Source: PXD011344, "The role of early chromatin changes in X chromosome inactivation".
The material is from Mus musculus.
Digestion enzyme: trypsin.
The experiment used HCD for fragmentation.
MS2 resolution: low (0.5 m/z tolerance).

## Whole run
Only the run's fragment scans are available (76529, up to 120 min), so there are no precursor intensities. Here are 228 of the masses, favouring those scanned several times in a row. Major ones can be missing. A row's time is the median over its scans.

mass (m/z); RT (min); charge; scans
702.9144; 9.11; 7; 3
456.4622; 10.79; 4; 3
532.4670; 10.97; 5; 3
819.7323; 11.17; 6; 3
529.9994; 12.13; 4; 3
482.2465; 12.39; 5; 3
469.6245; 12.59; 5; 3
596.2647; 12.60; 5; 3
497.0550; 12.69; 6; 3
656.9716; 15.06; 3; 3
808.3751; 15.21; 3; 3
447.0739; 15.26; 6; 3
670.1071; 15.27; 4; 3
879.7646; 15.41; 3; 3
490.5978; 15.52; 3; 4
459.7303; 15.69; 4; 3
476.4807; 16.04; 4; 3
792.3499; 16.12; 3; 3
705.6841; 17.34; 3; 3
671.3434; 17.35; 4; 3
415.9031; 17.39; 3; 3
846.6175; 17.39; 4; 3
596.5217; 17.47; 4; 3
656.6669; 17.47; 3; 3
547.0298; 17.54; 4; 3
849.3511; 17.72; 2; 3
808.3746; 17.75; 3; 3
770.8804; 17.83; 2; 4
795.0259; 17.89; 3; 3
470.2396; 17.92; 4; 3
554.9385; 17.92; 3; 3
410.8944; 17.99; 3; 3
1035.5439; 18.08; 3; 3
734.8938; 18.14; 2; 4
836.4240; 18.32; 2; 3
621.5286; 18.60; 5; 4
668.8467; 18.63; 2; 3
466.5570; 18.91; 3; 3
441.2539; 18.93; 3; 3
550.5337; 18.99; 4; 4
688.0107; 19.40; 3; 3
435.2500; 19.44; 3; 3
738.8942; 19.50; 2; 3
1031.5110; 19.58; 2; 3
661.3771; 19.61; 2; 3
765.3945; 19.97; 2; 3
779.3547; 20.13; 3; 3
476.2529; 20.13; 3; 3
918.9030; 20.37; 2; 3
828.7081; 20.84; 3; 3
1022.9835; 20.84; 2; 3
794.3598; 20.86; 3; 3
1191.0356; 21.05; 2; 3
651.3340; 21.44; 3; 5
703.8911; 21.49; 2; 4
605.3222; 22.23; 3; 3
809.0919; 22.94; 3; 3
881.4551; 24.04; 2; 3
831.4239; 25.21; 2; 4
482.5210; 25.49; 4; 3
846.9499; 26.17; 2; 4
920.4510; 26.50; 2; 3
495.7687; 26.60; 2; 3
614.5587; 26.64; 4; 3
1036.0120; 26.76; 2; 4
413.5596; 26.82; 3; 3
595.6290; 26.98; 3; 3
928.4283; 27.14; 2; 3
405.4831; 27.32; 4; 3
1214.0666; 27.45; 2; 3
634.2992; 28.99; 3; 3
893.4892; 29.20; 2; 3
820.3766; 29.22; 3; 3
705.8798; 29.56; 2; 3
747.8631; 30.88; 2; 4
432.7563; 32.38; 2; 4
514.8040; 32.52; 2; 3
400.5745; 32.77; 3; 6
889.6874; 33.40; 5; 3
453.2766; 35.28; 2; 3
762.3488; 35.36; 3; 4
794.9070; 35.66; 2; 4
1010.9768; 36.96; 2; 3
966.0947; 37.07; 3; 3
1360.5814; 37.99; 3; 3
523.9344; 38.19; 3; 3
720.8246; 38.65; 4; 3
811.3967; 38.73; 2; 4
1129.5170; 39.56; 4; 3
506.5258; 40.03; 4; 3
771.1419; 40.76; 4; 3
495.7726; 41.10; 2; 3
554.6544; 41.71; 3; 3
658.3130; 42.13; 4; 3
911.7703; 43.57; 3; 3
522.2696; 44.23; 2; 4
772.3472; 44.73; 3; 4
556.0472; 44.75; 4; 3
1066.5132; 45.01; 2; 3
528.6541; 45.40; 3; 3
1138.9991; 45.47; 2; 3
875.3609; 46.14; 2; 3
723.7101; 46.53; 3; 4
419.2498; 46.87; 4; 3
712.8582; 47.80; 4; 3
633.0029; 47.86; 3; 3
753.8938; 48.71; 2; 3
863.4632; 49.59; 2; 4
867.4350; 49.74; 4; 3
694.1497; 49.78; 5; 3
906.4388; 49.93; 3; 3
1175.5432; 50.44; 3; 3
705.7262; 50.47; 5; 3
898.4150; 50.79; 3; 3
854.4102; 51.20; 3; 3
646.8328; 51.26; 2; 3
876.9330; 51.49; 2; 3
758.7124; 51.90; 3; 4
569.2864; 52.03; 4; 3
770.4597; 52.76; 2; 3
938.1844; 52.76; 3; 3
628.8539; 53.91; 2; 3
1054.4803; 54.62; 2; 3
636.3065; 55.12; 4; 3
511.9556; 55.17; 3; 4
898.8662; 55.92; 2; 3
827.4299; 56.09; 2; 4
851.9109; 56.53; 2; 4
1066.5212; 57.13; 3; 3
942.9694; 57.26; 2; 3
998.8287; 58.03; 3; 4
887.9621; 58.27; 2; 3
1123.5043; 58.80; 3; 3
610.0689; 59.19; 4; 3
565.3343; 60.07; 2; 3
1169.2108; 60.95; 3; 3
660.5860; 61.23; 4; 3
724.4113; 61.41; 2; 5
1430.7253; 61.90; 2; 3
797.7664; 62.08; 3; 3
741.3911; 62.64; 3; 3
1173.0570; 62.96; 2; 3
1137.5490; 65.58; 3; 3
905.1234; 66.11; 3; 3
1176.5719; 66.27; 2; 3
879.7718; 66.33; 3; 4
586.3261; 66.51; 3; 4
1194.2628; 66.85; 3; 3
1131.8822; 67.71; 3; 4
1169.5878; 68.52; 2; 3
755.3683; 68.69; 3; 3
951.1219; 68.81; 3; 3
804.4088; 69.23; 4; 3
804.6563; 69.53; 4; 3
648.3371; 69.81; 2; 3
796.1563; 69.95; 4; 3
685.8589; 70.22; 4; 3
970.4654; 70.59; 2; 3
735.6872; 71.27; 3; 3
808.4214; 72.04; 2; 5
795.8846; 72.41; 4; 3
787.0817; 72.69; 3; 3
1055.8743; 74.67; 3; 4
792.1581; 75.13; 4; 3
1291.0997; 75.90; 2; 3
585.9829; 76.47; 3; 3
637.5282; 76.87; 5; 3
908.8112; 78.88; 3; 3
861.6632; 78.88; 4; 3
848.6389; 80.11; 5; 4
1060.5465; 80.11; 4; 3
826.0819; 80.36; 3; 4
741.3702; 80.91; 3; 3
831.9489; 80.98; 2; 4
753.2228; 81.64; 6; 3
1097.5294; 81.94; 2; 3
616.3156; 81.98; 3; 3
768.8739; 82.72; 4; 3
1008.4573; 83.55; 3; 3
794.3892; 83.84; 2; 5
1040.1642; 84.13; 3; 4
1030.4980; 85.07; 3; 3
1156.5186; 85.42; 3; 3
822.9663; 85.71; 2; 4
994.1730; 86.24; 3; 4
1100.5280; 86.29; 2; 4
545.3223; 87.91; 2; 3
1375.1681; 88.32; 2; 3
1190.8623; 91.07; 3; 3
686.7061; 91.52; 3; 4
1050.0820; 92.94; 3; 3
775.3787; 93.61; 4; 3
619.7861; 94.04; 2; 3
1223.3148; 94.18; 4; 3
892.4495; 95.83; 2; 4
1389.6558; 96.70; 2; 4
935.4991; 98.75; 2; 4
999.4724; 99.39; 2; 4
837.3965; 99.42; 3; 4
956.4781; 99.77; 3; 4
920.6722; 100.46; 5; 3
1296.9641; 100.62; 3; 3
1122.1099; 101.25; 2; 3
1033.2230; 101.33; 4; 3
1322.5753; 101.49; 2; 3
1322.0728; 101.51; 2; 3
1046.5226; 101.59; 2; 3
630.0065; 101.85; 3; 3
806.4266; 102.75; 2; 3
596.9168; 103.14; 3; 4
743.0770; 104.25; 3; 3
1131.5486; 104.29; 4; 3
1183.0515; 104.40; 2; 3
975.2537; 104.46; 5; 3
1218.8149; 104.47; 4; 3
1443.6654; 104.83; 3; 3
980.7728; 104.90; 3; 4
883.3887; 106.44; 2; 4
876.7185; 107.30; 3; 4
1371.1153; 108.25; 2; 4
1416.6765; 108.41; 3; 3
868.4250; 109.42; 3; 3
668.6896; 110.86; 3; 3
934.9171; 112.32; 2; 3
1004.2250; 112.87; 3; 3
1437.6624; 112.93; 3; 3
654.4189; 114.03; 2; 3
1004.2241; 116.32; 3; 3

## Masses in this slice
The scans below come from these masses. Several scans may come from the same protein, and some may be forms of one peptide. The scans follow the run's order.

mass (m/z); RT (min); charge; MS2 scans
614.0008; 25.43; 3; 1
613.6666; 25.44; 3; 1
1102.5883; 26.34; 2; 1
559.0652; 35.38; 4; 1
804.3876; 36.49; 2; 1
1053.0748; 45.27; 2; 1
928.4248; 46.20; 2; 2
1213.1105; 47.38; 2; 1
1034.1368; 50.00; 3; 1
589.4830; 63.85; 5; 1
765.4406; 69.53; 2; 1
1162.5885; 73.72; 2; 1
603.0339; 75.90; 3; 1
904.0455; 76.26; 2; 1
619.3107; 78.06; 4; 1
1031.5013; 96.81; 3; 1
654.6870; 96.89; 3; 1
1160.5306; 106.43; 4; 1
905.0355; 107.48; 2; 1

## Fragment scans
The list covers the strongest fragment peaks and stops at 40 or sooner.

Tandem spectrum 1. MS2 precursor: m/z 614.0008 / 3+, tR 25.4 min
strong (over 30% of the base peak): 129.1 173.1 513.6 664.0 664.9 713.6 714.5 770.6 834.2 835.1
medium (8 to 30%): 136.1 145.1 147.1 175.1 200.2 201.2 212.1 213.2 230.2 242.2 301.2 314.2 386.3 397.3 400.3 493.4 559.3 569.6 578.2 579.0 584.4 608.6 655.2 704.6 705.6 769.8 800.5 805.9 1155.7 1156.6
Candidate peptides: {"ATGAIVGNPNLYRDHLK via the M+1 peak": "near certain"}
Source protein: NLR family, pyrin domain containing 4F (Nlrp4f, L7N1W9)
Assignments:
713.6: y12²⁺
834.2: y15²⁺
664.0: y11²⁺
129.1: y1-H2O
173.1: b2
212.1: b3-H2O
769.8: y13²⁺
704.6: y12-H2O²⁺
230.2: b3
578.2: y9²⁺
301.2: b4
145.1: a2
147.1: y1
242.2: y2-H2O
136.1: imm(Y)
1155.7: y9
397.3: y3
805.9: y14²⁺
569.6: y9-H2O²⁺
1156.6: y9 13C
386.3: a5 or y9³⁺

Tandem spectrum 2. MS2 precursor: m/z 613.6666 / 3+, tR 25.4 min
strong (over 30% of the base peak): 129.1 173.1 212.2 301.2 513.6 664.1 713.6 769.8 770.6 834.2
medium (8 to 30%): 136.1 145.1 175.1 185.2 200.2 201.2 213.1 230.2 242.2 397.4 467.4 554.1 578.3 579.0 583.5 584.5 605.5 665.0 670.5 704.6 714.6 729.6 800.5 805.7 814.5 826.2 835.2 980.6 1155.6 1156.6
Candidate peptides: {"ATGAIVGNPNLYRDHLK": "near certain"}
Source protein: NLR family, pyrin domain containing 4F (Nlrp4f, L7N1W9)
Assignments:
713.6: y12²⁺
664.1: y11²⁺
834.2: y15²⁺
769.8: y13²⁺
129.1: y1-H2O
212.2: b3-H2O
173.1: b2
301.2: b4
145.1: a2
230.2: b3
136.1: imm(Y)
578.3: y9²⁺
704.6: y12-H2O²⁺
1155.6: y9
397.4: y3
805.7: y14²⁺
242.2: y2-H2O
814.5: y6-NH3
1156.6: y9 13C

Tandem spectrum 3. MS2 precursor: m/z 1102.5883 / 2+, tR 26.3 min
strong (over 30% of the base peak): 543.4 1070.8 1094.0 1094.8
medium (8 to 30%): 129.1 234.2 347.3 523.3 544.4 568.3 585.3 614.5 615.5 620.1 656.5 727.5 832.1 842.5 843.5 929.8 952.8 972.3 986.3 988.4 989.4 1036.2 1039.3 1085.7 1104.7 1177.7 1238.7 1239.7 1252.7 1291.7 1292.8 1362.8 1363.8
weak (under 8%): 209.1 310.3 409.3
Candidate peptides: {"KTALAENKDHPGLGTPKPDSK": "toss-up"}
Source protein: PWWP domain containing 4C (Pwwp4c, A3KG49), if the peptide is right
Assignments:
1094.0: precursor-H2O²⁺
614.5: b6
986.3: b19²⁺
988.4: y19²⁺
129.1: y1-H2O
615.5: b6 13C
952.8: y18²⁺
1177.7: a11
234.2: y2

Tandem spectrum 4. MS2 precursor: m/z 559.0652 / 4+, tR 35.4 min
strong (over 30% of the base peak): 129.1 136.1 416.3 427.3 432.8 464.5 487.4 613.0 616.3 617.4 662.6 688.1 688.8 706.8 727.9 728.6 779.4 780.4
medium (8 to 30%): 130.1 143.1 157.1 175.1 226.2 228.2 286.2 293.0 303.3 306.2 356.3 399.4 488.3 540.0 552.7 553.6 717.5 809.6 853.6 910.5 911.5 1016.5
Candidate peptides: {"KVKPSISIKDQVMYEALQR": "near certain"}
Source protein: Nuclear valosin-containing protein-like (Nvl, Q9DBY8)
Assignments:
779.4: y6
616.3: y5
487.4: y4
136.1: imm(Y)
662.6: b12²⁺
427.3: b8²⁺
780.4: y6 13C
613.0: b11²⁺
416.3: y3
617.4: y5 13C
727.9: b13²⁺
175.1: y1
356.3: b3
488.3: y4 13C
540.0: b10-H2O²⁺ or b14³⁺
910.5: y7
228.2: b2
303.3: y2
157.1: y1-H2O
286.2: y2-NH3
809.6: b14²⁺
853.6: b8

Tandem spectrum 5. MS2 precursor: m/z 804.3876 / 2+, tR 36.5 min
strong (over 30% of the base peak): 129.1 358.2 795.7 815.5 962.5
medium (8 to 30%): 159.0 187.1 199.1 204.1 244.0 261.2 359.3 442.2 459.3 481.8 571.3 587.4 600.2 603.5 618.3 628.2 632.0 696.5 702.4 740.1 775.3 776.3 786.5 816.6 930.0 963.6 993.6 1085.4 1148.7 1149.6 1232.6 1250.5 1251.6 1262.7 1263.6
Candidate peptides: {"ESEGGWFIDKTPGGK": "near certain"}
Source protein: Nuclear valosin-containing protein-like (Nvl, Q9DBY8)
Assignments:
358.2: y4
795.7: precursor-H2O²⁺
962.5: y9
815.5: y8
129.1: y1-H2O
702.4: y7
632.0: y12²⁺
459.3: y5
740.1: y14²⁺
587.4: y6
963.6: y9 13C
442.2: b5-H2O or y5-NH3
628.2: b6-H2O
159.0: imm(W)
696.5: y13²⁺
1250.5: b11
204.1: y2
1148.7: y10
1262.7: y12
261.2: y3
199.1: b2-H2O
187.1: y2-NH3
603.5: y11²⁺
359.3: y4 13C
1232.6: b11-H2O
618.3: a6
1263.6: y12 13C
1149.6: y10 13C
775.3: b7-H2O
816.6: y8 13C
1251.6: b11 13C
481.8: y9²⁺

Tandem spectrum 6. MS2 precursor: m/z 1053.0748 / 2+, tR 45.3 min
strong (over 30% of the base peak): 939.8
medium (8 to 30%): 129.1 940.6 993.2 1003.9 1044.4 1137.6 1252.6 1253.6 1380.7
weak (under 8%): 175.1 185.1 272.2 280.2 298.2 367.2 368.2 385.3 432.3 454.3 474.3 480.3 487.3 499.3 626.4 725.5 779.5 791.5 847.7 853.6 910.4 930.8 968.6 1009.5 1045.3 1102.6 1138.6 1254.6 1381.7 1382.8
Compared with scan 4, this peptide measures about 128.10 Da lighter. Recurring here: that scan's y1, y4, y6 and y7. Shifted by that mass: that scan's b8 to 725.5 (b7 here).
Candidate peptides: {"VKPSISIKDQVMYEALQR": "near certain"}
Source protein: Nuclear valosin-containing protein-like (Nvl, Q9DBY8)
Assignments:
939.8: y16²⁺
1252.6: y10
1380.7: y11
1253.6: y10 13C
1003.9: y17²⁺
1044.4: precursor-H2O²⁺
1137.6: y9
1381.7: y11 13C
910.4: y7
175.1: y1
968.6: b9
1009.5: y8
487.3: y4
1138.6: y9 13C
779.5: y6
853.6: b8
725.5: b7

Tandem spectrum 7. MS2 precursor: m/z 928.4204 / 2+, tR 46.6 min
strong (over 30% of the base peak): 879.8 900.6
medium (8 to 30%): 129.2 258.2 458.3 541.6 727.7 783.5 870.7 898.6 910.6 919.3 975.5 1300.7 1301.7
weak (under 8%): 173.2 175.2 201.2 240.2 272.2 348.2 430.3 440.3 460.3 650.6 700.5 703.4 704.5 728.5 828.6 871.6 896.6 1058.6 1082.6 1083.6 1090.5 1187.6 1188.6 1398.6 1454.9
Candidate peptides: {"KESLPLDLSDDQS[Phospho]NSK": "toss-up", "KESLPLDLS[Phospho]DDQSNSK": "long shot", "KESLPLDLSDDQSNS[Phospho]K": "long shot"}
The doubt is over which residue is modified.
Source protein: Nuclear valosin-containing protein-like (Nvl, Q9DBY8)
Assignments for the leading candidate:
879.8: precursor-H3PO4²⁺
1300.7: y12-H3PO4
458.3: b4
129.2: y1-H2O
919.3: precursor-H2O²⁺
975.5: y9-H3PO4
258.2: b2
783.5: b7
1090.5: y10-H3PO4
240.2: b2-H2O
896.6: b8
650.6: b6-H2O
440.3: b4-H2O
348.2: y3
1398.6: y12
430.3: a4

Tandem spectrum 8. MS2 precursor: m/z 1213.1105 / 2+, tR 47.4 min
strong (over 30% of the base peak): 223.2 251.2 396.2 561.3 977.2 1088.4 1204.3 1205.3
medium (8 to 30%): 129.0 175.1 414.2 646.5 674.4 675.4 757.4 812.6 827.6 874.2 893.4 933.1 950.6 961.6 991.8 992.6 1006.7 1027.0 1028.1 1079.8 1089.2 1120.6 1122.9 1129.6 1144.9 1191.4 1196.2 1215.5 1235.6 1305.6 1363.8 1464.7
Candidate peptides: {"HIYFITGETKDQVANSAFVER": "near certain"}
Source protein: Heat shock protein HSP 90-alpha (Hsp90aa1, P07901)
Assignments:
1088.4: y19²⁺
1204.3: precursor-H2O²⁺
223.2: a2
561.3: b4
251.2: b2
396.2: b3-H2O
674.4: b5
893.4: y8
414.2: b3
175.1: y1
1120.6: y10
1235.6: y11
646.5: a5
961.6: b8
1305.6: b11
992.6: y9
1144.9: y20²⁺
1363.8: y12
1006.7: y18²⁺
933.1: y17²⁺
757.4: b6-H2O
675.4: b5 13C
1464.7: y13

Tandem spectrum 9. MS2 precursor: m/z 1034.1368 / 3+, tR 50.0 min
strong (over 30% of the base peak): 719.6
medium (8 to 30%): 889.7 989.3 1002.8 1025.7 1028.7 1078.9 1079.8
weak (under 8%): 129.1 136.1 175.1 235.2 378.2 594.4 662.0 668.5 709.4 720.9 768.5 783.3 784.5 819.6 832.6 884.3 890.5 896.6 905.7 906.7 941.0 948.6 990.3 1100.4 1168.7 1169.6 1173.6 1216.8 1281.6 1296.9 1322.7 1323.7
Candidate peptides: {"YVDMGCSGLRDAHEENPESILDEHVQR via the M+1 peak": "likely", "YVDMGCSGLRDAHEEN[Deamidated]PESILDEHVQR": "long shot"}
A deamidated peptide is hard to tell from a heavier isotope of the unmodified one.
Source protein: Axin-1 (Axin1, O35625)
Assignments for the leading candidate:
1078.9: y18-H2O²⁺ or y18-NH3²⁺
889.7: b16²⁺
1002.8: b18²⁺
235.2: a2
896.6: y7
1322.7: y11
662.0: y11²⁺
832.6: b15²⁺
668.5: y5
378.2: b3
175.1: y1

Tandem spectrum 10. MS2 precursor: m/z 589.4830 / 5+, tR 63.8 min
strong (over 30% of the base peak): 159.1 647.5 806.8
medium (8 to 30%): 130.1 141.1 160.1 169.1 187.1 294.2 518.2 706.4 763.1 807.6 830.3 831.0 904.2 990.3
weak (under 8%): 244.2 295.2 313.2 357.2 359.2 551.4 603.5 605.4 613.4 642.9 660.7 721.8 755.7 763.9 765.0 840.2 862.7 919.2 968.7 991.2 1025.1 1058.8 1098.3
Candidate peptides: {"DGWPAMGIHGDKSQQERDWVLNEFK": "very likely"}
Source protein: Probable ATP-dependent RNA helicase DDX5 (Ddx5, Q61656)
Assignments:
159.1: imm(W)
806.8: y20³⁺
831.0: y13-H2O²⁺
830.3: y21³⁺
706.4: y17³⁺
763.1: y19³⁺
294.2: y2
990.3: y16²⁺
130.1: y1-NH3
904.2: y14²⁺
840.2: y13²⁺
359.2: b3
1098.3: b19²⁺
1058.8: y17²⁺
862.7: y22³⁺

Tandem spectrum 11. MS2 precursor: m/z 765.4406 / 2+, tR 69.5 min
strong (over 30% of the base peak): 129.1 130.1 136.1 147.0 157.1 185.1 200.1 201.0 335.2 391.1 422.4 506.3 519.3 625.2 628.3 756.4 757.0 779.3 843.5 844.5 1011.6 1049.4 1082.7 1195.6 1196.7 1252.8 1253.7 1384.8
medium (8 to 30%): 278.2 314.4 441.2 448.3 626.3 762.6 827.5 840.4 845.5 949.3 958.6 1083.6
Candidate peptides: {"LSVLRAELEALGMK": "very likely"}
Source protein: HIRA-interacting protein 3 (Hirip3, Q8BLH7)
Assignments:
335.2: y3
147.0: y1
129.1: y1-H2O
1011.6: b9
1195.6: b11
1252.8: b12
1082.7: b10
1253.7: b12 13C
201.0: b2
1196.7: b11 13C
756.4: precursor-H2O²⁺
506.3: b9²⁺
519.3: y5
1083.6: b10 13C
448.3: y4
278.2: y2

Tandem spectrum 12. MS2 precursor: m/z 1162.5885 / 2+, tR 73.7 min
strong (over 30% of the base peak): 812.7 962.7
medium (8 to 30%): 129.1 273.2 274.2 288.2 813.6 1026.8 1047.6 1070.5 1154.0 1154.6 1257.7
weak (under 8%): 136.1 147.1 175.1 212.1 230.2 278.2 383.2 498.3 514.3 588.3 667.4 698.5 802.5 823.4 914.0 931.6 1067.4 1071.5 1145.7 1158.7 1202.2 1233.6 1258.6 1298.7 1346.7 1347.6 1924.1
Candidate peptides: {"NGTKPPLDEDVNLETIANDLR": "near certain"}
Source protein: Nuclear valosin-containing protein-like (Nvl, Q9DBY8)
Assignments:
962.7: y17²⁺
812.7: b15²⁺
1154.0: precursor-H2O²⁺
288.2: y2
1026.8: y18²⁺
273.2: b3
1257.7: y11
383.2: b4-H2O
802.5: y7
931.6: y8
1158.7: y10
1924.1: y17
175.1: y1
498.3: b5
1258.6: y11 13C
914.0: y16²⁺
823.4: b8
1067.4: b10
588.3: y5

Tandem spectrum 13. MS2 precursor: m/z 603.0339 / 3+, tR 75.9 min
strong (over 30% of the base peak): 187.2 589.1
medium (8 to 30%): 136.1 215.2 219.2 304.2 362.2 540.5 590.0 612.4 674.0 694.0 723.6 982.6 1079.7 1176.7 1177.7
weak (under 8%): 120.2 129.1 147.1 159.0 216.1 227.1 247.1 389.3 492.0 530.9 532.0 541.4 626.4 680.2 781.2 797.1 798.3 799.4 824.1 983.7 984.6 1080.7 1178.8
Candidate peptides: {"TLFVGLPPPADRVAILK": "near certain"}
Source protein: Nuclear valosin-containing protein-like (Nvl, Q9DBY8)
Assignments:
589.1: y11²⁺
187.2: a2
540.5: y10²⁺
215.2: b2
1176.7: y11
674.0: y13²⁺
1079.7: y10
723.6: y14²⁺
1177.7: y11 13C
362.2: b3
982.6: y9
1080.7: y10 13C
129.1: y1-H2O
492.0: y9²⁺
983.7: y9 13C
120.2: imm(F)
147.1: y1
797.1: y15²⁺

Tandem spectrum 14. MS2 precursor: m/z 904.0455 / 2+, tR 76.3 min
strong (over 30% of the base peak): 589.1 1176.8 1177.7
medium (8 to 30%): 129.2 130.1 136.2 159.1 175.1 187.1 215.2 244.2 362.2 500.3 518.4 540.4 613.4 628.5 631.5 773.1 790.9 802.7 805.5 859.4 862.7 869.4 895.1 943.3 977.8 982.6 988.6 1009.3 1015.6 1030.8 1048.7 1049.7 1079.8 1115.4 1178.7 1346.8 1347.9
The same neutral mass as scan 13, in a different charge state and at about the same time. Recurring here: that scan's b2, b3, y9, y10, y10²⁺, y11 and y11²⁺.
Candidate peptides: {"TLFVGLPPPADRVAILK": "very likely"}
Source protein: Nuclear valosin-containing protein-like (Nvl, Q9DBY8)
Assignments:
1176.8: y11
1177.7: y11 13C
589.1: y11²⁺
129.2: y1-H2O
1079.8: y10
215.2: b2
982.6: y9
362.2: b3
895.1: precursor-H2O²⁺
500.3: b5-H2O
1346.8: y13
518.4: b5
187.1: a2
613.4: b6-H2O
1347.9: y13 13C
540.4: y10²⁺
631.5: b6

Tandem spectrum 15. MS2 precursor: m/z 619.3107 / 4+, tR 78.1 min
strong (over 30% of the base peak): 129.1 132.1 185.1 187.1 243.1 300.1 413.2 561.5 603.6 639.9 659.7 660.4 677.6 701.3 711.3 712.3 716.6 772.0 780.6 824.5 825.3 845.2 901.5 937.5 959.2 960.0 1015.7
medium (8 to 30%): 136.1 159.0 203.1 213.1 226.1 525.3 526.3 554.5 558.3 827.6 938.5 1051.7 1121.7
Candidate peptides: {"NQMALDLEQLLSHREEFAAMK": "near certain"}
Source protein: Progesterone immunomodulatory binding factor 1 (Pibf1, E9Q6K3)
Assignments:
959.2: y16²⁺
701.3: y18³⁺
603.6: y10²⁺
780.6: y13²⁺
716.6: y12²⁺
677.6: y17³⁺
639.9: y16³⁺
845.2: y14²⁺
129.1: y1-H2O
243.1: b2
413.2: y7²⁺
1015.7: y17²⁺
901.5: y15²⁺
659.7: y11²⁺
226.1: b2-NH3
558.3: b5

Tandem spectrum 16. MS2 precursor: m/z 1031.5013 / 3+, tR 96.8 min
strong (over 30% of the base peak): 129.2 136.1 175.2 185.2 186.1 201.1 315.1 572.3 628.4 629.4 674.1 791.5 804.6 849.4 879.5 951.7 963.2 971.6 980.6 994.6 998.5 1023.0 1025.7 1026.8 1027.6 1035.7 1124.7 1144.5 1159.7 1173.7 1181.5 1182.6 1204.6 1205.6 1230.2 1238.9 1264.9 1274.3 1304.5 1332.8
Candidate peptides: {"NAEIGN[Deamidated]KDFELDVLEEAYTTEHWLVR": "toss-up", "NAEIGNKDFELDVLEEAYTTEHWLVR via the M+1 peak": "long shot"}
A deamidated peptide is hard to tell from a heavier isotope of the unmodified one.
Source protein: Dolichyl-diphosphooligosaccharide--protein glycosyltransferase subunit STT3A (Stt3a, P46978), if the peptide is right
Assignments for the leading candidate:
1025.7: precursor-H2O³⁺
1204.6: y9
136.1: imm(Y)
175.2: y1
1205.6: y9 13C
315.1: b3
186.1: b2
1304.5: y21²⁺

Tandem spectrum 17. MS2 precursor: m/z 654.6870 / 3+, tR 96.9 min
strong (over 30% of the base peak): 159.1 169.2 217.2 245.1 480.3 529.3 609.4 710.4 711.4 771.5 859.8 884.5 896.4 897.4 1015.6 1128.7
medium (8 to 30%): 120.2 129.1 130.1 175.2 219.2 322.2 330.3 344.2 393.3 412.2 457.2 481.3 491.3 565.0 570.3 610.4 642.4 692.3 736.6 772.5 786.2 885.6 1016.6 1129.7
Candidate peptides: {"IMFVDEVLMIELPKER": "near certain"}
Source protein: E3 ubiquitin-protein ligase UHRF1 (Uhrf1, Q8VDF2)
Assignments:
217.2: a2
245.1: b2
1128.7: y9
884.5: y7
1015.6: y8
771.5: y6
859.8: y14²⁺
529.3: y4
736.6: y12²⁺
175.2: y1
120.2: imm(F)
1129.7: y9 13C
642.4: y5
1016.6: y8 13C
772.5: y6 13C
885.6: y7 13C
786.2: y13²⁺
491.3: b4
322.2: y5²⁺
565.0: y9²⁺

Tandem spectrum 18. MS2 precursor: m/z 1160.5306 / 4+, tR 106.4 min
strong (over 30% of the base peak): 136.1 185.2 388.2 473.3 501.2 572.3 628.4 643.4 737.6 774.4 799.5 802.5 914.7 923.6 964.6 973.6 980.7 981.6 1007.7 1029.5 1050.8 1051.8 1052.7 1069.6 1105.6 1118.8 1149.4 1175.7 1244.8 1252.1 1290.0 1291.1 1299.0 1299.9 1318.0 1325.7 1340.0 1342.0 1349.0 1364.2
Candidate peptides: not identified

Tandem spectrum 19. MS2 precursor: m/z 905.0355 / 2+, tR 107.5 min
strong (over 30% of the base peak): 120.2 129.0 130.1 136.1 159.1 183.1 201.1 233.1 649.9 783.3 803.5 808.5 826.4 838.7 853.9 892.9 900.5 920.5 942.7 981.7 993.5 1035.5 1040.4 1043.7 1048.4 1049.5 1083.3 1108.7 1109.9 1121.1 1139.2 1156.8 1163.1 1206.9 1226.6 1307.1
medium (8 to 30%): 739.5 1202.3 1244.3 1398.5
Candidate peptides: no peptide assigned

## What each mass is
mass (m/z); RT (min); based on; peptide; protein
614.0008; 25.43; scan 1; ATGAIVGNPNLYRDHLK via the M+1 peak; Nlrp4f
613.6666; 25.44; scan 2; ATGAIVGNPNLYRDHLK; Nlrp4f
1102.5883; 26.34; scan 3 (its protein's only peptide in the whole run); KTALAENKDHPGLGTPKPDSK (uncertain); Pwwp4c, if the peptide is right (rests on one peptide)
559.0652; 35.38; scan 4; KVKPSISIKDQVMYEALQR; Nvl
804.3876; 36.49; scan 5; ESEGGWFIDKTPGGK; Nvl
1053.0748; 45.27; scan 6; VKPSISIKDQVMYEALQR; Nvl
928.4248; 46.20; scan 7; KESLPLDLSDDQS[Phospho]NSK (site uncertain); Nvl
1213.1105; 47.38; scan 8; HIYFITGETKDQVANSAFVER; Hsp90aa1
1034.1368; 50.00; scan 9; YVDMGCSGLRDAHEENPESILDEHVQR via the M+1 peak (uncertain); Axin1
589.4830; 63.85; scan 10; DGWPAMGIHGDKSQQERDWVLNEFK; Ddx5
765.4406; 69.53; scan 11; LSVLRAELEALGMK; Hirip3
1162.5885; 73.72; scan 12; NGTKPPLDEDVNLETIANDLR; Nvl
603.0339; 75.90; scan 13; TLFVGLPPPADRVAILK; Nvl
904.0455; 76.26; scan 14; TLFVGLPPPADRVAILK; Nvl
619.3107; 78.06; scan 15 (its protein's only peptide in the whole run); NQMALDLEQLLSHREEFAAMK; Pibf1 (rests on one peptide)
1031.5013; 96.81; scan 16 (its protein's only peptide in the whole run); NAEIGN[Deamidated]KDFELDVLEEAYTTEHWLVR (only a guess); Stt3a, if the peptide is right (rests on one peptide)
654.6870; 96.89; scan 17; IMFVDEVLMIELPKER; Uhrf1
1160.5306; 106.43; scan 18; unlabelled; -
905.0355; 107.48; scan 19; unlabelled; -

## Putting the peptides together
- Scans 4, 5, 6, 7, 12, 13 and 14: 6 peptides of Nuclear valosin-containing protein-like (Nvl, Q9DBY8). These scans cover residues 167-197, 742-758, 763-783 and 833-851 of its 855 residues.